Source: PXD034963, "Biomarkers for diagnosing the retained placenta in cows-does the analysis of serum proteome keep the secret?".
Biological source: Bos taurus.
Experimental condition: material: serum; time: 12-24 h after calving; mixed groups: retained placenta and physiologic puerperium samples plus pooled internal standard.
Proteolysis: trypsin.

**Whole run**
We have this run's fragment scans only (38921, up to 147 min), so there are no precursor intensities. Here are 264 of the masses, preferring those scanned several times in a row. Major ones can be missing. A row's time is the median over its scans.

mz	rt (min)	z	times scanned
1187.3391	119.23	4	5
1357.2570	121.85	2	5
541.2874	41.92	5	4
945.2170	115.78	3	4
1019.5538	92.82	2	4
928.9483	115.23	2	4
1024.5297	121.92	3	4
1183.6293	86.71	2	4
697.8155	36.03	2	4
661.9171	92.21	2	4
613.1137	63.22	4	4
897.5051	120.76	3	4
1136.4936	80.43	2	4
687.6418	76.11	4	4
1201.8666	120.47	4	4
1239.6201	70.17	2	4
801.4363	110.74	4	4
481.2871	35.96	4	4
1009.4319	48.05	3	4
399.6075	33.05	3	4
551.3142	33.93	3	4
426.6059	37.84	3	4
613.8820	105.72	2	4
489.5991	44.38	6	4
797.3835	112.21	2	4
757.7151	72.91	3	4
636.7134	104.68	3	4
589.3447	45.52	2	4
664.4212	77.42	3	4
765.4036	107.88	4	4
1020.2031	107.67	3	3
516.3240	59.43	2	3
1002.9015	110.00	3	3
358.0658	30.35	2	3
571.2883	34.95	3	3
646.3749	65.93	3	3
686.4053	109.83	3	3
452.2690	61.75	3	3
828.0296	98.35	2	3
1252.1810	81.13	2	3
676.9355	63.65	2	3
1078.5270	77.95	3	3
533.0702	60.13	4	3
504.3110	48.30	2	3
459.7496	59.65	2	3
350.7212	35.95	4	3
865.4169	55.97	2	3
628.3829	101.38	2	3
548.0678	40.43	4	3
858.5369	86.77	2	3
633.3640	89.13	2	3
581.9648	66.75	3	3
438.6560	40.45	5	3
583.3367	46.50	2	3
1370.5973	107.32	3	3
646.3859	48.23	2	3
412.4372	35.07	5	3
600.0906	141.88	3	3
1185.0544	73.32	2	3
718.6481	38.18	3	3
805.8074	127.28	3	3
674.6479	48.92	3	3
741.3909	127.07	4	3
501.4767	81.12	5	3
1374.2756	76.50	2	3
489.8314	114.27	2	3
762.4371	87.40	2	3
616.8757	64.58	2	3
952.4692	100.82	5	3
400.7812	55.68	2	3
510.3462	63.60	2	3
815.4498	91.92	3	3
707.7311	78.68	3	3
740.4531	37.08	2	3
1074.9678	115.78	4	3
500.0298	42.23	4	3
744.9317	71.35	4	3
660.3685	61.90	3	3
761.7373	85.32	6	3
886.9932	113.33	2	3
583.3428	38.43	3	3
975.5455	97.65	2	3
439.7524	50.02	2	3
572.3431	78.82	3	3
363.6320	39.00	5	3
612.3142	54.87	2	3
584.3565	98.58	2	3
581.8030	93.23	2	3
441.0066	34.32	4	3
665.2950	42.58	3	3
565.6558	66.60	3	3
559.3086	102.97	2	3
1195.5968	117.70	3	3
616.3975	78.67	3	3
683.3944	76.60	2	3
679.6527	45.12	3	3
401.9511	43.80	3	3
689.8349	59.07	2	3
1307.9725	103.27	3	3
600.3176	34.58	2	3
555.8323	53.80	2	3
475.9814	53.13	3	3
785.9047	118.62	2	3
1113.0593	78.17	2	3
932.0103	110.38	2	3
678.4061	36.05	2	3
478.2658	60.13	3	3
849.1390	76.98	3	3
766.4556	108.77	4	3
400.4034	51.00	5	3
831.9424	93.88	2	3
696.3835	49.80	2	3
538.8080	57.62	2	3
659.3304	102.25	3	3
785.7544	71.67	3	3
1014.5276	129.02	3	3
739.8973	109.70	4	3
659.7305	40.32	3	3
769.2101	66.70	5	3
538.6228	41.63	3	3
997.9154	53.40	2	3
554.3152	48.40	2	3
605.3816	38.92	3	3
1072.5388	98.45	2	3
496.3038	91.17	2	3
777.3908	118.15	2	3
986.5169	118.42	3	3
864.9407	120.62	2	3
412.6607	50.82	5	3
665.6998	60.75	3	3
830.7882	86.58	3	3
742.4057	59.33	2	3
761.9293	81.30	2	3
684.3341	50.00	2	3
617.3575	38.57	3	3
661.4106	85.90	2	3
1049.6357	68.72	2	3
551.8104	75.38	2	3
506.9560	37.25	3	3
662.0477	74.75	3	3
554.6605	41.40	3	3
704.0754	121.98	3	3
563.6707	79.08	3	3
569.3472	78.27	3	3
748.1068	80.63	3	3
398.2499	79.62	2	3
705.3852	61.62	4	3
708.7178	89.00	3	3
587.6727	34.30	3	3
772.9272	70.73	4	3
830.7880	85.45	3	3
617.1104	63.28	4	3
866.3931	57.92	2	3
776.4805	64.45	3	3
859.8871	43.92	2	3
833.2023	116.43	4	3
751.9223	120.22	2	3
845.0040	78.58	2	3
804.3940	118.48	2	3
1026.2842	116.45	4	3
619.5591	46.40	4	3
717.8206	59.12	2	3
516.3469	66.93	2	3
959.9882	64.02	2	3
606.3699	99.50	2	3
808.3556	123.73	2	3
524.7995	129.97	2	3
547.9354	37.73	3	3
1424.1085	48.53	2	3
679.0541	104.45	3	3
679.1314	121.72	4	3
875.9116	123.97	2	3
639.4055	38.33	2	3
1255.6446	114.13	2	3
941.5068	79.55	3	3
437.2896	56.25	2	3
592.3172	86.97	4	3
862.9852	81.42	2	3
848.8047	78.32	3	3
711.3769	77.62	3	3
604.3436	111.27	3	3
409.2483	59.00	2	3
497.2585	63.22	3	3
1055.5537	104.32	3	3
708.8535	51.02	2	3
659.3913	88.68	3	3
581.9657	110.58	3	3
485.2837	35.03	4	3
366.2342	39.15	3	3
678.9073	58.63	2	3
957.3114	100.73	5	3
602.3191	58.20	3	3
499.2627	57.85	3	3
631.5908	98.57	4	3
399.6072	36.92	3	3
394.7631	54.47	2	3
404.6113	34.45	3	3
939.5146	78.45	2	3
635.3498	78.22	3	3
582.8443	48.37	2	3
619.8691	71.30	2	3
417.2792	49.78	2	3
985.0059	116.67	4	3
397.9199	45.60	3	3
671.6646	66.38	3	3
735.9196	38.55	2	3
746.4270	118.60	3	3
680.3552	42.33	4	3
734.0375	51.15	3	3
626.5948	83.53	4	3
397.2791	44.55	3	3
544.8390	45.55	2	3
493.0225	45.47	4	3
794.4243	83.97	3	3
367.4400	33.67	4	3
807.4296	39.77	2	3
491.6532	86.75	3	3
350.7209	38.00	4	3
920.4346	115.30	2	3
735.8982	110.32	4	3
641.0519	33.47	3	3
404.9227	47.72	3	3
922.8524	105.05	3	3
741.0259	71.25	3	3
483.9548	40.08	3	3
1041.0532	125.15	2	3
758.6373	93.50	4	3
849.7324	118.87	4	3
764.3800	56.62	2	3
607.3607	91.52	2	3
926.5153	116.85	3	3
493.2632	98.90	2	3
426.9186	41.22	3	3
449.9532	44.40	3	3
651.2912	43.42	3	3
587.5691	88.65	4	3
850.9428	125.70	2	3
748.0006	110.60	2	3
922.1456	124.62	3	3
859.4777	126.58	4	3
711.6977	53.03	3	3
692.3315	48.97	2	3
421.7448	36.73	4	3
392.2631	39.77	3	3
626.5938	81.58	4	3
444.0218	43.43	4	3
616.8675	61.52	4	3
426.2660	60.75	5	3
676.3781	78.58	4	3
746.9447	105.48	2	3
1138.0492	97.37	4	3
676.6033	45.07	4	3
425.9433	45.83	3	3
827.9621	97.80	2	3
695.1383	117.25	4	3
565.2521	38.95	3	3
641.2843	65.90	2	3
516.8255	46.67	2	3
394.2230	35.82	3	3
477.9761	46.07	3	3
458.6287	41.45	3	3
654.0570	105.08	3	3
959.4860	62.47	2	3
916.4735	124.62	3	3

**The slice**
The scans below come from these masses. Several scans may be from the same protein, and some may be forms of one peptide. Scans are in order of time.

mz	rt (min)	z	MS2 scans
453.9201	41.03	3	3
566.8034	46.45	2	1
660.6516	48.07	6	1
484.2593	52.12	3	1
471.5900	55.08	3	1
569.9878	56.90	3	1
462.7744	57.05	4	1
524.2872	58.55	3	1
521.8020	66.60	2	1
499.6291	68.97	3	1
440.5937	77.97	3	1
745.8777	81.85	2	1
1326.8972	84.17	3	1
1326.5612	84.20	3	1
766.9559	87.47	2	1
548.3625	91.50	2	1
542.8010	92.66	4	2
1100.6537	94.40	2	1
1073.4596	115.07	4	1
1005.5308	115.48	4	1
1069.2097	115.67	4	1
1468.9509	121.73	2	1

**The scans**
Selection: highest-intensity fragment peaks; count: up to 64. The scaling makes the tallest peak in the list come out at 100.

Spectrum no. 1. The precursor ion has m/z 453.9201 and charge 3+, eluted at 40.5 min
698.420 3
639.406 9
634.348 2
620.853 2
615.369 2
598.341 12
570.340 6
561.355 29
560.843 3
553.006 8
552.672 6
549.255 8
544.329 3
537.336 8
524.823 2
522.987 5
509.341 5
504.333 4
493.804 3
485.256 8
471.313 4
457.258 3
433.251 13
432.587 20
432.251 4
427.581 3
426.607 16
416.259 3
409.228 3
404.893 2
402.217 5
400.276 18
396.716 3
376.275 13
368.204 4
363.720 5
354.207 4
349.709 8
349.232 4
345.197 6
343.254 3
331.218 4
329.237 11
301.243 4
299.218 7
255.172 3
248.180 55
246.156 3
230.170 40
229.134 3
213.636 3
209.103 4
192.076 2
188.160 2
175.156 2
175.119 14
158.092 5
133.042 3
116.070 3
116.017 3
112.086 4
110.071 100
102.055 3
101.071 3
Top hit: [TMT6plex]-N[Deamidated]GM[Oxidation]LHGQK[TMT6plex]
Estimated confidence: very high
Fragment annotation:
ion	m/z
Imm-Q	101.071
Imm-H	110.071
cleaved tag	230.170
b1	345.197
y4^2	349.709
y1	376.275
b2	402.217
precursor-CH4SO^3	432.587
b3-CH4SO	485.256
y2	504.333
y3-NH3	544.329
b3	549.255
y3	561.355
b4-CH4SO	598.341
y4	698.420

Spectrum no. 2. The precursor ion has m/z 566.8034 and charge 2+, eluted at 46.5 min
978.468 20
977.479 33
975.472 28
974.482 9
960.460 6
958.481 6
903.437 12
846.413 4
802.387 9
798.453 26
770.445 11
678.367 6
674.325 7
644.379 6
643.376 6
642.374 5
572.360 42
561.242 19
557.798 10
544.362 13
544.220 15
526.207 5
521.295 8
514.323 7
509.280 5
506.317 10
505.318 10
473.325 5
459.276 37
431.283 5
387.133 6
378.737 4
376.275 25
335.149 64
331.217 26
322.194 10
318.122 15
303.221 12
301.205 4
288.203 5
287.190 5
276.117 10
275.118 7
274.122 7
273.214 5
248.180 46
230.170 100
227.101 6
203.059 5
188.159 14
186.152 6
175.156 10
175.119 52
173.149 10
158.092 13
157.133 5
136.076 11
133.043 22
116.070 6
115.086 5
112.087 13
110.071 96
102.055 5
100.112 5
Top hit: [TMT6plex]-TQLPEC[Carbamidomethyl]R
Estimated confidence: high
Fragment annotation:
ion	m/z
Imm-E	102.055
Imm-R-NH3	112.087
Imm-C(cam)	133.043
y1-NH3	158.092
y1	175.119
cleaved tag	230.170
a1	303.221
y2-NH3	318.122
b1	331.217
y2	335.149
internal PEC[Carbamidomethyl]	387.133
a2	431.283
b2	459.276
y4-NH3	544.220
a3	544.362
precursor-H2O^2	557.798
y4	561.242
b3	572.360
y5	674.325
b5	798.453
y6	802.387
b6	958.481

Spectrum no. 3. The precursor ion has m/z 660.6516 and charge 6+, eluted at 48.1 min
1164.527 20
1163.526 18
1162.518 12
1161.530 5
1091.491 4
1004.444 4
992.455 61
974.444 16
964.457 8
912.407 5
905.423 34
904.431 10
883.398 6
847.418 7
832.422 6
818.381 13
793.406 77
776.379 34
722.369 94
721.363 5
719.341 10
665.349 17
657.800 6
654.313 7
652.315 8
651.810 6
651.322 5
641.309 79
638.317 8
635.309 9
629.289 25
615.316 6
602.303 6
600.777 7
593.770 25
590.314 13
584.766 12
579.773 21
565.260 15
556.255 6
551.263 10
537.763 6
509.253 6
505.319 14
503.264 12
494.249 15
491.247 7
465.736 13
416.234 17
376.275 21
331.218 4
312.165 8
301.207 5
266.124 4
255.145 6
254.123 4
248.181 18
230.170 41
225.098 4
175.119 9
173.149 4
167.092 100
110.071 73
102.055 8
Top hit: no peptide assigned

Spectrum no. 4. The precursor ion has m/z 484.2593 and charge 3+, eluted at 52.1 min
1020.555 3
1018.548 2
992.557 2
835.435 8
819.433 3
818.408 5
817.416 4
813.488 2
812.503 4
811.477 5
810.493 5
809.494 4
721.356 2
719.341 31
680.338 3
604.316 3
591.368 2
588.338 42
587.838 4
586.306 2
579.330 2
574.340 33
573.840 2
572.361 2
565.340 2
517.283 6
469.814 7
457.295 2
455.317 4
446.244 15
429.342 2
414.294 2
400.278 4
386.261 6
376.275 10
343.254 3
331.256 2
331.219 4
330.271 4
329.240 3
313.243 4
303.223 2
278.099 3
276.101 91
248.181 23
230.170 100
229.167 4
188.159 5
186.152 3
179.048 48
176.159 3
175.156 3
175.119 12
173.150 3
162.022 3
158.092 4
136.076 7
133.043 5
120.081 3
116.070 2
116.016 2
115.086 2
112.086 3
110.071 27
Top hit: [TMT6plex]-TDASDVK[TMT6plex]PC[Carbamidomethyl]
Estimated confidence: very high
Fragment annotation:
ion	m/z
Imm-C(cam)	133.043
y1	179.048
cleaved tag	230.170
y2	276.101
a1	303.223
b1	331.219
b2	446.244
internal K[TMT6plex]P	455.317
b3	517.283
internal DVK[TMT6plex]	572.361
b7-H2O^2	579.330
b4-H2O	586.306
b7^2	588.338
b4	604.316
b5	719.341
b6	818.408

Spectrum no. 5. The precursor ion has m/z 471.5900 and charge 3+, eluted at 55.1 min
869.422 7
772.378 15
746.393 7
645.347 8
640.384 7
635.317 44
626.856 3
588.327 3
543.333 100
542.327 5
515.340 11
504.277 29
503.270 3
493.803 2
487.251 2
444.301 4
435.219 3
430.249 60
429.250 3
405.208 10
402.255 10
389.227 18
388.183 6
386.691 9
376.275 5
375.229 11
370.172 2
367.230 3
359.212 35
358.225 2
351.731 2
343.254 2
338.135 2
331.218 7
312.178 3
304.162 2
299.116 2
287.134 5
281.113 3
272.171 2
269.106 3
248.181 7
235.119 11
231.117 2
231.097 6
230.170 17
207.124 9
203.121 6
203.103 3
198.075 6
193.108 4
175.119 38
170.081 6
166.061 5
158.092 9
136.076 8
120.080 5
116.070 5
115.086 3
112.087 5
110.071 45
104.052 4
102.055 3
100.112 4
Top hit: [TMT6plex]-EAC[Carbamidomethyl]ASFLARR picked at isotope +3
Estimated confidence: high
Fragment annotation:
ion	m/z
Imm-E	102.055
Imm-R-NH3	112.087
Imm-F	120.080
y1-NH3	158.092
y1	175.119
cleaved tag	230.170
y2	331.218
b1	359.212
y3	402.255
b2	430.249
y4	515.340

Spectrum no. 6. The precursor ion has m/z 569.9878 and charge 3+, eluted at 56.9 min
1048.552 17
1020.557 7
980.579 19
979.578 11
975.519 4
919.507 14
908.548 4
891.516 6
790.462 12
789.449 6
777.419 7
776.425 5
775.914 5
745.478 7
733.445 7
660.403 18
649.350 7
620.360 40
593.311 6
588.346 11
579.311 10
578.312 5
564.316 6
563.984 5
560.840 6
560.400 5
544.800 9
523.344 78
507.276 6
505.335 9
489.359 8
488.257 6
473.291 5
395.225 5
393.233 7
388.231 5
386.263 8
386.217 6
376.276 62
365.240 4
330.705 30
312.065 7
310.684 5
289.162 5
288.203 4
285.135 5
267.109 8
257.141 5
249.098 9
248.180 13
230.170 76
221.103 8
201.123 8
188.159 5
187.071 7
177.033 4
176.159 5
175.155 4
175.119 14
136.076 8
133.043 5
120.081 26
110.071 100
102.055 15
Top hit: no reliable match

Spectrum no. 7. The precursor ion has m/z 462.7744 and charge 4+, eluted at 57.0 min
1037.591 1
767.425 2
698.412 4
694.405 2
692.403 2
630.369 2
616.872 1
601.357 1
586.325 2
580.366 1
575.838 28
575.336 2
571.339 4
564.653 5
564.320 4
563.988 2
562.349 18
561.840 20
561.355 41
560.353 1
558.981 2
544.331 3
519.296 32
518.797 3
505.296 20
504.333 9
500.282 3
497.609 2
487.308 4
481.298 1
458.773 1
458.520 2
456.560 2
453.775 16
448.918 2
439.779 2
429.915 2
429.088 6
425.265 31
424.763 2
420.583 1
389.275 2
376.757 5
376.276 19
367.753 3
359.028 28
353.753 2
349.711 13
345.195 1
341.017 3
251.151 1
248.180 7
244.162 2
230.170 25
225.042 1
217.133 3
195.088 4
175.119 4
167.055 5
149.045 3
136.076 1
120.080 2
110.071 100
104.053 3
Relative to scan 1, this peptide measures about 488.33 Da heavier. Shared peaks include that scan's y1, y2, y3, y4 and y4^2. Moved by the same mass: scan 1's b3 to 1037.591 (b5 here).
Top hit: [TMT6plex]-FK[TMT6plex]N[Deamidated]GMLHGQK[TMT6plex]
Estimated confidence: very high
Fragment annotation:
ion	m/z
Imm-M	104.053
Imm-H	110.071
Imm-F	120.080
internal HG	195.088
cleaved tag	230.170
internal LH	251.151
y4^2	349.711
b2^2	367.753
y1	376.276
b3^2	425.265
b7^3	429.915
b8^3	448.918
b4^2	453.775
precursor-NH3^4	458.520
precursor-NH3^4 M+1	458.773
y2-NH3	487.308
y7^2	500.282
y2	504.333
b5^2	519.296
y3-NH3	544.331
y3	561.355
b6^2	575.838
y4	698.412
b5	1037.591

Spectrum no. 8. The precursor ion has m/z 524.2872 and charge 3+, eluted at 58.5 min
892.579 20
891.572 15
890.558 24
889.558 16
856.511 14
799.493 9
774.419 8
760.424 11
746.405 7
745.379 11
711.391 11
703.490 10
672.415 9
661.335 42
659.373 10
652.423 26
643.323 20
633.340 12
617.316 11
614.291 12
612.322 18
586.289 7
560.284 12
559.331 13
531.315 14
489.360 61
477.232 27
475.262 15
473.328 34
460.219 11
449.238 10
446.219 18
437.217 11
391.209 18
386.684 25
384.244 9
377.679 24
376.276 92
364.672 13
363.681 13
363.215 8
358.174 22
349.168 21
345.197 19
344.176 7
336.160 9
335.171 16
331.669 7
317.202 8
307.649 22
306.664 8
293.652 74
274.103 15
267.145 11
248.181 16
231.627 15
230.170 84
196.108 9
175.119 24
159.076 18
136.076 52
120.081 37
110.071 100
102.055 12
Top hit: [TMT6plex]-SC[Carbamidomethyl]HTGFYLK[TMT6plex]
Estimated confidence: very high
Fragment annotation:
ion	m/z
Imm-H	110.071
Imm-F	120.081
Imm-Y	136.076
internal TG	159.076
cleaved tag	230.170
b3^2	307.649
b1	317.202
b4-H2O^2	349.168
b4^2	358.174
y1	376.276
b5-H2O^2	377.679
b5^2	386.684
a2	449.238
b6^2	460.219
b2	477.232
y2	489.360
b3	614.291
y3	652.423
y4	799.493
y5	856.511

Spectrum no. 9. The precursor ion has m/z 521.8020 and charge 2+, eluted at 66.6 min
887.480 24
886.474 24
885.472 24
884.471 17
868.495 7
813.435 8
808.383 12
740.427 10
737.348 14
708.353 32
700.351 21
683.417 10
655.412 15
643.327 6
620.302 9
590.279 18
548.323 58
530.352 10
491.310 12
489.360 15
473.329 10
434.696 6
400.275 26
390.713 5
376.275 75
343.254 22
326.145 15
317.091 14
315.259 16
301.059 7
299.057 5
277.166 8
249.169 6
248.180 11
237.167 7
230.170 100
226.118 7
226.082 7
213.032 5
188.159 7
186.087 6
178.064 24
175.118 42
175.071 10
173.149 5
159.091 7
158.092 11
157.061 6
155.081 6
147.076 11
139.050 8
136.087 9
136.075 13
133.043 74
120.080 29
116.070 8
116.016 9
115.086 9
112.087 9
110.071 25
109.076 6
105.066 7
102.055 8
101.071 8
Top hit: [TMT6plex]-LGPWGQR
Estimated confidence: very high
Fragment annotation:
ion	m/z
Imm-Q	101.071
Imm-R-NH3	112.087
y1-NH3	158.092
Imm-W	159.091
y1	175.118
cleaved tag	230.170
a1	315.259
b1	343.254
b2	400.275
y5	643.327
y6	700.351
b5	740.427

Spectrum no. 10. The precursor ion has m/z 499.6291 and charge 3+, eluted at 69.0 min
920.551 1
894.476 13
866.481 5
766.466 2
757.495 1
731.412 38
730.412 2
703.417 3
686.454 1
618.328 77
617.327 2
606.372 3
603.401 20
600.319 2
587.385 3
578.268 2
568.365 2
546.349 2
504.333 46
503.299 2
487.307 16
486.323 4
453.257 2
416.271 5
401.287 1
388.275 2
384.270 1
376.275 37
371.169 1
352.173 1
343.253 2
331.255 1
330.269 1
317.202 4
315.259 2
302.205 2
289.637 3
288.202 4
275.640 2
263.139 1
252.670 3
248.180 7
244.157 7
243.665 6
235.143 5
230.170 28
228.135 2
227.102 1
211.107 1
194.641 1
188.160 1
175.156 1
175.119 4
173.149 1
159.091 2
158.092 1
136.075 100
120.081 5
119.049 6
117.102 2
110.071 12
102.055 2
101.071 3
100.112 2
Top hit: [TMT6plex]-SVSDLYVQK[TMT6plex]
Estimated confidence: very high
Fragment annotation:
ion	m/z
Imm-Q	101.071
Imm-Y	136.075
internal VQ	228.135
cleaved tag	230.170
internal YV-CO	235.143
y2-NH3^2	244.157
y2^2	252.670
internal YV	263.139
y3^2	302.205
b1	317.202
y1	376.275
a2	388.275
b2	416.271
y2-H2O	486.323
y2-NH3	487.307
b3	503.299
y2	504.333
b4-H2O	600.319
y3	603.401
b4	618.328
a5	703.417
b5	731.412
y4	766.466
a6	866.481
b6	894.476

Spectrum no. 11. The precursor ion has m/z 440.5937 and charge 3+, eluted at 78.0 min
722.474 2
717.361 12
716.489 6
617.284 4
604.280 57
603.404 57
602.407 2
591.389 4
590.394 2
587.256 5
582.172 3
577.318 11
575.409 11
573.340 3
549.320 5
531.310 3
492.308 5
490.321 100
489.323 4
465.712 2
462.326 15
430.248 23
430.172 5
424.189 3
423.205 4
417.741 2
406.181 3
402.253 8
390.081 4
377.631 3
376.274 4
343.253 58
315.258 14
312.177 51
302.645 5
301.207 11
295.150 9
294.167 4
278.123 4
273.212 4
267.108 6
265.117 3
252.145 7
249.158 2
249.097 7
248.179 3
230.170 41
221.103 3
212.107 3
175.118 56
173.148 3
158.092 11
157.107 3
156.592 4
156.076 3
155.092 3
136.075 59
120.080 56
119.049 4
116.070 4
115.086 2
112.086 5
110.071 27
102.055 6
Top hit: [TMT6plex]-LFLIYEHR
Estimated confidence: very high
Fragment annotation:
ion	m/z
Imm-E	102.055
Imm-H	110.071
Imm-R-NH3	112.086
Imm-F	120.080
Imm-Y	136.075
y2^2	156.592
y1-H2O	157.107
y1-NH3	158.092
y1	175.118
y3-H2O^2	212.107
cleaved tag	230.170
internal EH-H2O	249.097
internal EH	267.108
y2-H2O	294.167
y2-NH3	295.150
y4^2	302.645
y2	312.177
a1	315.258
b1	343.253
y3-H2O	423.205
y3-NH3	424.189
internal YEH	430.172
a2	462.326
b2	490.321
a3	575.409
y4-NH3	587.256
b3	603.404
y4	604.280
b4	716.489
y5	717.361

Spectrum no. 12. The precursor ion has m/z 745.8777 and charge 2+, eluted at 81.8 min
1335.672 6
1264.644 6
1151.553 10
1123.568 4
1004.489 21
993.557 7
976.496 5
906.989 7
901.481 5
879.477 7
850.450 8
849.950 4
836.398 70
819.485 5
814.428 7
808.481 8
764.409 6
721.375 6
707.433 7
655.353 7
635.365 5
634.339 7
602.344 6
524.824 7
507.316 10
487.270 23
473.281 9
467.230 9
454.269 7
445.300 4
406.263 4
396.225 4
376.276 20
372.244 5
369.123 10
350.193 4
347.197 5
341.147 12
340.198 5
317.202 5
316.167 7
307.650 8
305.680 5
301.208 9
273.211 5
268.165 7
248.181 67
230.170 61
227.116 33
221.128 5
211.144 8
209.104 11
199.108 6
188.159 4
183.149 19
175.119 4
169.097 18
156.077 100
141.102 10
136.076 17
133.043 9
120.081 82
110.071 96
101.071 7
Top hit: [TMT6plex]-AADFSDPAFLAH
Estimated confidence: very high
Fragment annotation:
ion	m/z
Imm-H	110.071
Imm-F	120.081
internal PA-CO	141.102
y1	156.077
internal PA	169.097
y2-H2O	209.104
y2	227.116
cleaved tag	230.170
a1	273.211
b1	301.208
internal PAF	316.167
y3	340.198
b2	372.244
b3	487.270
b4	634.339
y6	655.353
b5	721.375
b6	836.398
a8	976.496
b8	1004.489
a9	1123.568
b9	1151.553
b10	1264.644
b11	1335.672

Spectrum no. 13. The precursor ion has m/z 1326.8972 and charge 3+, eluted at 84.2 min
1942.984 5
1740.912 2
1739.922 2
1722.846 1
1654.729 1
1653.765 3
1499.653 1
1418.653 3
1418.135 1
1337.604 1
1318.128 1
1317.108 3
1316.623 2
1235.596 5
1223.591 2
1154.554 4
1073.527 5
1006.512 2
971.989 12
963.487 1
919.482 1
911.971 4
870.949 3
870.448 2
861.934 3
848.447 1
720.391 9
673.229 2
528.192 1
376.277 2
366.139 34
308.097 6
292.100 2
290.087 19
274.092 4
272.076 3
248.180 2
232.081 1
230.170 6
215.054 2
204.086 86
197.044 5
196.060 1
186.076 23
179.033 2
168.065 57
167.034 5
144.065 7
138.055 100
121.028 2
Top hit: [TMT6plex]-FGNWSAQPSC[Carbamidomethyl]K[TMT6plex] carrying about 2239 Da of N-glycan of unsettled composition
Estimated confidence: high
Fragment annotation:
ion	m/z
oxonium HexNAc fragment	138.055
oxonium HexNAc fragment	144.065
oxonium HexNAc-2H2O	168.065
oxonium HexNAc-H2O	186.076
oxonium HexNAc	204.086
cleaved tag	230.170
oxonium HexHexNAc	366.139
y1	376.277
oxonium Hex2HexNAc	528.192
y4	720.391
y5	848.447
Y0^2	870.448
Y0^2 M+1	870.949
y6	919.482
Y1^2	971.989
y7	1006.512
Y2^2	1073.527
Y3^2	1154.554
Y4^2	1235.596
Y5^2	1316.623
Y1	1942.984

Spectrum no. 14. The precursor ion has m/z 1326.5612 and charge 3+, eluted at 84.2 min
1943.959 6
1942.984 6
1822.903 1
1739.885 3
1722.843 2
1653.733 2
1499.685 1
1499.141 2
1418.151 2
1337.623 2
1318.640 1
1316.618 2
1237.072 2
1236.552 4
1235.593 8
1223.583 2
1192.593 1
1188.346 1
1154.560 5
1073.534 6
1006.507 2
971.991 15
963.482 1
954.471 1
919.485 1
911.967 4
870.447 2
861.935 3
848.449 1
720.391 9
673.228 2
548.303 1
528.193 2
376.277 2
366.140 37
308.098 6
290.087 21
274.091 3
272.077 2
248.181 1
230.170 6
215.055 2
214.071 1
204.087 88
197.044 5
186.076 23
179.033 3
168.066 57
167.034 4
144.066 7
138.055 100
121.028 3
Top hit: [TMT6plex]-FGN[Glycan:HexNAc4Hex5NeuGc2]WSAQPSC[Carbamidomethyl]K[TMT6plex] picked at isotope +1
Estimated confidence: high
Fragment annotation:
ion	m/z
oxonium HexNAc fragment	138.055
oxonium HexNAc fragment	144.066
oxonium HexNAc-2H2O	168.066
oxonium HexNAc-H2O	186.076
oxonium HexNAc	204.087
cleaved tag	230.170
oxonium NeuGc-H2O	290.087
oxonium NeuGc	308.098
oxonium HexHexNAc	366.140
y1	376.277
oxonium Hex2HexNAc	528.193
b3	548.303
y4	720.391
y5	848.449
Y0^2	870.447
y6	919.485
Y1^2	971.991
y7	1006.507
Y2^2	1073.534
Y3^2	1154.560
y8	1192.593
Y4^2	1235.593
Y5^2	1316.618
Y0	1739.885
Y1	1942.984

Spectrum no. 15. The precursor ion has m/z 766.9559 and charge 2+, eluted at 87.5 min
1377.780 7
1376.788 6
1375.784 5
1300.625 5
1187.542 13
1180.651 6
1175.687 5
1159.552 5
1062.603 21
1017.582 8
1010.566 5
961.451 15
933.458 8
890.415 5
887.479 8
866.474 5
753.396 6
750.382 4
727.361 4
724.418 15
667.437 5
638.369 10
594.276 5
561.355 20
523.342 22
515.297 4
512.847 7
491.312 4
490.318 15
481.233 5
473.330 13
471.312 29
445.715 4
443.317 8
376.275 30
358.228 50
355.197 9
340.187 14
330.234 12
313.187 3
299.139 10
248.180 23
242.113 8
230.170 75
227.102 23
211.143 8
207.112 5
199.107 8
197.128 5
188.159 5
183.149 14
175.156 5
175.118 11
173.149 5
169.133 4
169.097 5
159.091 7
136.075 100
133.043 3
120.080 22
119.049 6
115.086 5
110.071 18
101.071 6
Top hit: [TMT6plex]-QLPVLDDFK[TMT6plex]
Estimated confidence: very high
Fragment annotation:
ion	m/z
Imm-Q	101.071
Imm-F	120.080
cleaved tag	230.170
a1	330.234
b1	358.228
y1	376.275
a2	443.317
b2	471.312
y2	523.342
y3	638.369
b4	667.437
y4	753.396
y5	866.474
b7	1010.566
y7	1062.603
y8	1175.687

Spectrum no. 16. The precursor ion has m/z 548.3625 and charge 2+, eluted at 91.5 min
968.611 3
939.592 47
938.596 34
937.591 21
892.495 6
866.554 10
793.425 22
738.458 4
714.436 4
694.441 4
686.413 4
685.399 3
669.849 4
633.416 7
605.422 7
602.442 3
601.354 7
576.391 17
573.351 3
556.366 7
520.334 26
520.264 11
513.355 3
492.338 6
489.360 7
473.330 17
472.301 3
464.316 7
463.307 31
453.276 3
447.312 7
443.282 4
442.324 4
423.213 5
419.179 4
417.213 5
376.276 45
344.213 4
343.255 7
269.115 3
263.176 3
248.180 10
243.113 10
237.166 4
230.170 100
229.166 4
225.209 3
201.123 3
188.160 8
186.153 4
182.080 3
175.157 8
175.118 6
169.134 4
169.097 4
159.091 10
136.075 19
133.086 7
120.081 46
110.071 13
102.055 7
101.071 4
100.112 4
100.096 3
Top hit: no confident match

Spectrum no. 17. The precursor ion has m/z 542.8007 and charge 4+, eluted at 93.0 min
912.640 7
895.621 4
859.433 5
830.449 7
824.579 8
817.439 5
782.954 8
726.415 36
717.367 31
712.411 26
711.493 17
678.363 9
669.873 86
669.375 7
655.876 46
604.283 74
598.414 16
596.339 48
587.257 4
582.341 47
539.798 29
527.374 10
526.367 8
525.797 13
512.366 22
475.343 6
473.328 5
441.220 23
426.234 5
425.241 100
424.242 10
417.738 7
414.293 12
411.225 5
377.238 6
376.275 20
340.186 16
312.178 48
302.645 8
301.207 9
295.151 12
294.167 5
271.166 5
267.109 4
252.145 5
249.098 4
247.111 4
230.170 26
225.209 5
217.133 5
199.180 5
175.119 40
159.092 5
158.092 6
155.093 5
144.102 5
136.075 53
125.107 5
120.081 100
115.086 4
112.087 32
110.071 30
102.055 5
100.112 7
Relative to scan 11, this peptide measures about 848.41 Da heavier. Recurring here: scan 11's y1, y2, y4, y4^2 and y5.
Top hit: [TMT6plex]-FSVDRPFLFLIYEHR
Estimated confidence: very high
Fragment annotation:
ion	m/z
Imm-E	102.055
Imm-H	110.071
Imm-R-NH3	112.087
Imm-F	120.081
Imm-Y	136.075
y1-NH3	158.092
y1	175.119
cleaved tag	230.170
internal EH-H2O	249.098
internal EH	267.109
y2-H2O	294.167
y2-NH3	295.151
y4^2	302.645
y2	312.178
b1	377.238
b5^2	417.738
y3	441.220
b7^2	539.798
y4-NH3	587.257
b8^2	596.339
y4	604.283
b9^2	669.873
b4	678.363
y5	717.367
b10^2	726.415
b11^2	782.954
b5-NH3	817.439
y6	830.449

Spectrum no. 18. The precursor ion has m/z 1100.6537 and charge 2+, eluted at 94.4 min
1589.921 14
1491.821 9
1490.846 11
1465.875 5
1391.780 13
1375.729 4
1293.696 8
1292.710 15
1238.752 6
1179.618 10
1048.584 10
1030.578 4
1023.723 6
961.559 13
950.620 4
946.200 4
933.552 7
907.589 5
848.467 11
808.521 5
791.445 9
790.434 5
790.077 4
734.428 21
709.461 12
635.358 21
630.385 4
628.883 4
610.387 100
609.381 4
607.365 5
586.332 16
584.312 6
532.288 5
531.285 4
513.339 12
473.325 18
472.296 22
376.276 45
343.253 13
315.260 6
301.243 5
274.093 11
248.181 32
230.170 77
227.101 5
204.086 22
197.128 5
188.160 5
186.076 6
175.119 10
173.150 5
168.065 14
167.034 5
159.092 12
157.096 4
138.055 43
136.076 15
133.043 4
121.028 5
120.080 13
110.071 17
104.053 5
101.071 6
Top hit: [TMT6plex]-LEYVGGISMLVVVPHK[TMT6plex] picked at isotope +1
Estimated confidence: very high
Fragment annotation:
ion	m/z
Imm-M	104.053
Imm-H	110.071
Imm-Y	136.076
internal VG	157.096
internal VP	197.128
cleaved tag	230.170
a1	315.260
b1	343.253
y1	376.276
b2	472.296
y2	513.339
a3	607.365
y3	610.387
b3	635.358
y4	709.461
b4	734.428
b5	791.445
y5	808.521
b6	848.467
y6	907.589
b7	961.559
b8-H2O	1030.578
b8	1048.584
b9	1179.618
y9	1238.752
b10	1292.710
b11	1391.780
y12	1465.875
b12	1490.846
b13	1589.921

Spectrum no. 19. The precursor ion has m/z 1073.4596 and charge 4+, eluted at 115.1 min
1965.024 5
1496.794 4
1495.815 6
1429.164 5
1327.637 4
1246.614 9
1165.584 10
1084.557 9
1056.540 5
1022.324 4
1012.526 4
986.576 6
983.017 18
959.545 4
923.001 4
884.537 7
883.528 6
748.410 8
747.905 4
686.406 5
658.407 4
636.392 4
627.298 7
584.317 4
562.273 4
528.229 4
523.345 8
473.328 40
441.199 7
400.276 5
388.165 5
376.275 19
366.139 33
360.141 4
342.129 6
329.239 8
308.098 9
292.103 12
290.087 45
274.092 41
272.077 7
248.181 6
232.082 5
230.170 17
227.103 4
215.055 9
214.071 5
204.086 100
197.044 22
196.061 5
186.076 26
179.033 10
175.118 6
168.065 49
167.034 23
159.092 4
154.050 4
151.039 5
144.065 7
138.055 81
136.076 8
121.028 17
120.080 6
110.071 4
Top hit: no confident match

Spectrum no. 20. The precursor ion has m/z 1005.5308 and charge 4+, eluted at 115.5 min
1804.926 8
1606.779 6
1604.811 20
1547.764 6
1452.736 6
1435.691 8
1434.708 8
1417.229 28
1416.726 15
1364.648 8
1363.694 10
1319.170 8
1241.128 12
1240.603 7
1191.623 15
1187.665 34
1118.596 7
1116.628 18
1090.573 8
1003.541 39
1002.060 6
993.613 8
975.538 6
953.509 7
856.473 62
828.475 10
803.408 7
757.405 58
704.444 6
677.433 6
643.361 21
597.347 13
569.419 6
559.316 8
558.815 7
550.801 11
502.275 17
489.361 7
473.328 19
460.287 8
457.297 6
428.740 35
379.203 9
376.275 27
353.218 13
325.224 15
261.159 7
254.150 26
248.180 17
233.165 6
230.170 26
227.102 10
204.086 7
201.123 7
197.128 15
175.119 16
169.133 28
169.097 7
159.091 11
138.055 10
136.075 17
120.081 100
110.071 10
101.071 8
Top hit: [TMT6plex]-VGAADNVFLAPVGVSAAMAMLSLGLAGDTHQEVHTALR
Estimated confidence: very high
Fragment annotation:
ion	m/z
Imm-Q	101.071
Imm-H	110.071
Imm-F	120.081
internal AP	169.097
internal PV-CO	169.133
y1	175.119
internal PV	197.128
internal LS	201.123
cleaved tag	230.170
internal FL-CO	233.165
internal PVG	254.150
internal FL	261.159
internal PVGV	353.218
b3	457.297
y4	460.287
y5	597.347
b5	643.361
b6	757.405
a7	828.475
b7	856.473
y8	953.509
b8	1003.541
y9	1090.573
b9	1116.628
b10	1187.665
y10	1191.623
y28^2	1416.726
y28^2 M+1	1417.229
y13	1434.708
y15	1604.811
y17	1804.926

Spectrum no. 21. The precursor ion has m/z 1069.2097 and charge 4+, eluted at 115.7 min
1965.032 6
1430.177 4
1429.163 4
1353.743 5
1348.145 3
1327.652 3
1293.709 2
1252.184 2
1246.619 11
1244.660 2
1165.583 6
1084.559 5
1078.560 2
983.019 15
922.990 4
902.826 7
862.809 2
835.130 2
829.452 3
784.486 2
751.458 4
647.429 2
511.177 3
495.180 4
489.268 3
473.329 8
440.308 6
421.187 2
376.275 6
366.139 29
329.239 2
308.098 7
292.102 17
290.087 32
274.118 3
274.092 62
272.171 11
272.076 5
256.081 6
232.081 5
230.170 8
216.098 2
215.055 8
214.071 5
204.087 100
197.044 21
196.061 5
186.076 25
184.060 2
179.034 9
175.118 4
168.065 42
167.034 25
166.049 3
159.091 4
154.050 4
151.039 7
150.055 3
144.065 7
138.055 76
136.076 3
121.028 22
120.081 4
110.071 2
Top hit: [TMT6plex]-VC[Carbamidomethyl]PFAGILEN[Glycan:HexNAc4Hex5NeuAc2NeuGc1]GTVR
Estimated confidence: high
Fragment annotation:
ion	m/z
Imm-F	120.081
oxonium HexNAc fragment	138.055
oxonium HexNAc fragment	144.065
oxonium HexNAc-2H2O	168.065
y1	175.118
oxonium HexNAc-H2O	186.076
oxonium HexNAc	204.087
cleaved tag	230.170
oxonium NeuAc-H2O	274.092
oxonium NeuGc-H2O	290.087
oxonium NeuAc	292.102
oxonium NeuGc	308.098
b1	329.239
oxonium HexHexNAc	366.139
b2	489.268
Y1^2	983.019
Y2^2	1084.559
Y3^2	1165.583
Y4^2	1246.619
Y5^2	1327.652
Y1	1965.032

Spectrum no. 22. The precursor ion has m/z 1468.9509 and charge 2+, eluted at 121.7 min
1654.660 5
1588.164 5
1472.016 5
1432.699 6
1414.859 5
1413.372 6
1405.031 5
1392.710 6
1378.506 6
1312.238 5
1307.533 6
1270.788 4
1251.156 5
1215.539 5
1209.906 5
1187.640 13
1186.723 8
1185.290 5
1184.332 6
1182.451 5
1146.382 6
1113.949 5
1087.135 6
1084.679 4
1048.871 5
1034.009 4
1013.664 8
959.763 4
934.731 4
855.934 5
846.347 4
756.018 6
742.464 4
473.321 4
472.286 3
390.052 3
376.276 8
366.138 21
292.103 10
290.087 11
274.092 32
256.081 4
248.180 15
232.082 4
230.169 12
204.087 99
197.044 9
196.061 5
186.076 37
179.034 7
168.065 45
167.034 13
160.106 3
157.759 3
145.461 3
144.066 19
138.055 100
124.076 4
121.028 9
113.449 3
Top hit: no peptide assigned

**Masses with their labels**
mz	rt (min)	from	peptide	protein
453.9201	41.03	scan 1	[TMT6plex]-N[Deamidated]GM[Oxidation]LHGQK[TMT6plex]	APOH
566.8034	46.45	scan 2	[TMT6plex]-TQLPEC[Carbamidomethyl]R	APOH
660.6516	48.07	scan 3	unassigned	-
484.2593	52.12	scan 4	[TMT6plex]-TDASDVK[TMT6plex]PC[Carbamidomethyl]	APOH
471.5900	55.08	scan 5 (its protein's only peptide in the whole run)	[TMT6plex]-EAC[Carbamidomethyl]ASFLARR picked at isotope +3	KBTBD6 (rests on one peptide)
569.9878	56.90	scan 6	unassigned	-
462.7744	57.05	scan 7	[TMT6plex]-FK[TMT6plex]N[Deamidated]GMLHGQK[TMT6plex]	APOH
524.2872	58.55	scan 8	[TMT6plex]-SC[Carbamidomethyl]HTGFYLK[TMT6plex]	APOH
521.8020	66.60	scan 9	[TMT6plex]-LGPWGQR	SERPIND1
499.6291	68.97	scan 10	[TMT6plex]-SVSDLYVQK[TMT6plex]	SERPIND1
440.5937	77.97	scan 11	[TMT6plex]-LFLIYEHR	SERPIND1
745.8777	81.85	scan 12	[TMT6plex]-AADFSDPAFLAH	SERPIND1
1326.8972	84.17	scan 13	[TMT6plex]-FGNWSAQPSC[Carbamidomethyl]K[TMT6plex] plus an N-glycan near 2239 Da; its composition is open	APOH
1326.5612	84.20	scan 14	[TMT6plex]-FGN[Glycan:HexNAc4Hex5NeuGc2]WSAQPSC[Carbamidomethyl]K[TMT6plex] picked at isotope +1	APOH
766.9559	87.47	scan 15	[TMT6plex]-QLPVLDDFK[TMT6plex]	SERPIND1
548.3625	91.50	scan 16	unassigned	-
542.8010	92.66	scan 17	[TMT6plex]-FSVDRPFLFLIYEHR	SERPIND1
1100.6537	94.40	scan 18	[TMT6plex]-LEYVGGISMLVVVPHK[TMT6plex] picked at isotope +1	SERPIND1
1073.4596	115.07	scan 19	unassigned	-
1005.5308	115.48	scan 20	[TMT6plex]-VGAADNVFLAPVGVSAAMAMLSLGLAGDTHQEVHTALR	SERPIND1
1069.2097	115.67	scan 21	[TMT6plex]-VC[Carbamidomethyl]PFAGILEN[Glycan:HexNAc4Hex5NeuAc2NeuGc1]GTVR	APOH
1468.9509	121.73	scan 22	unassigned	-

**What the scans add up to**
- Scans 1, 2, 4, 7, 8, 13, 14 and 21: 7 peptides of Beta-2-glycoprotein 1 (APOH, P17690). These scans cover residues 83-96, 109-117, 195-201, 251-261, 286-295 and 337-345 of its 345 residues.
- Scans 9, 10, 11, 12, 15, 17, 18 and 20: 8 peptides of Serpin family D member 1 (SERPIND1, F6R4P6). These scans cover residues 91-97, 212-249, 287-304, 317-328, 414-429 and 536-550 of its 566 residues.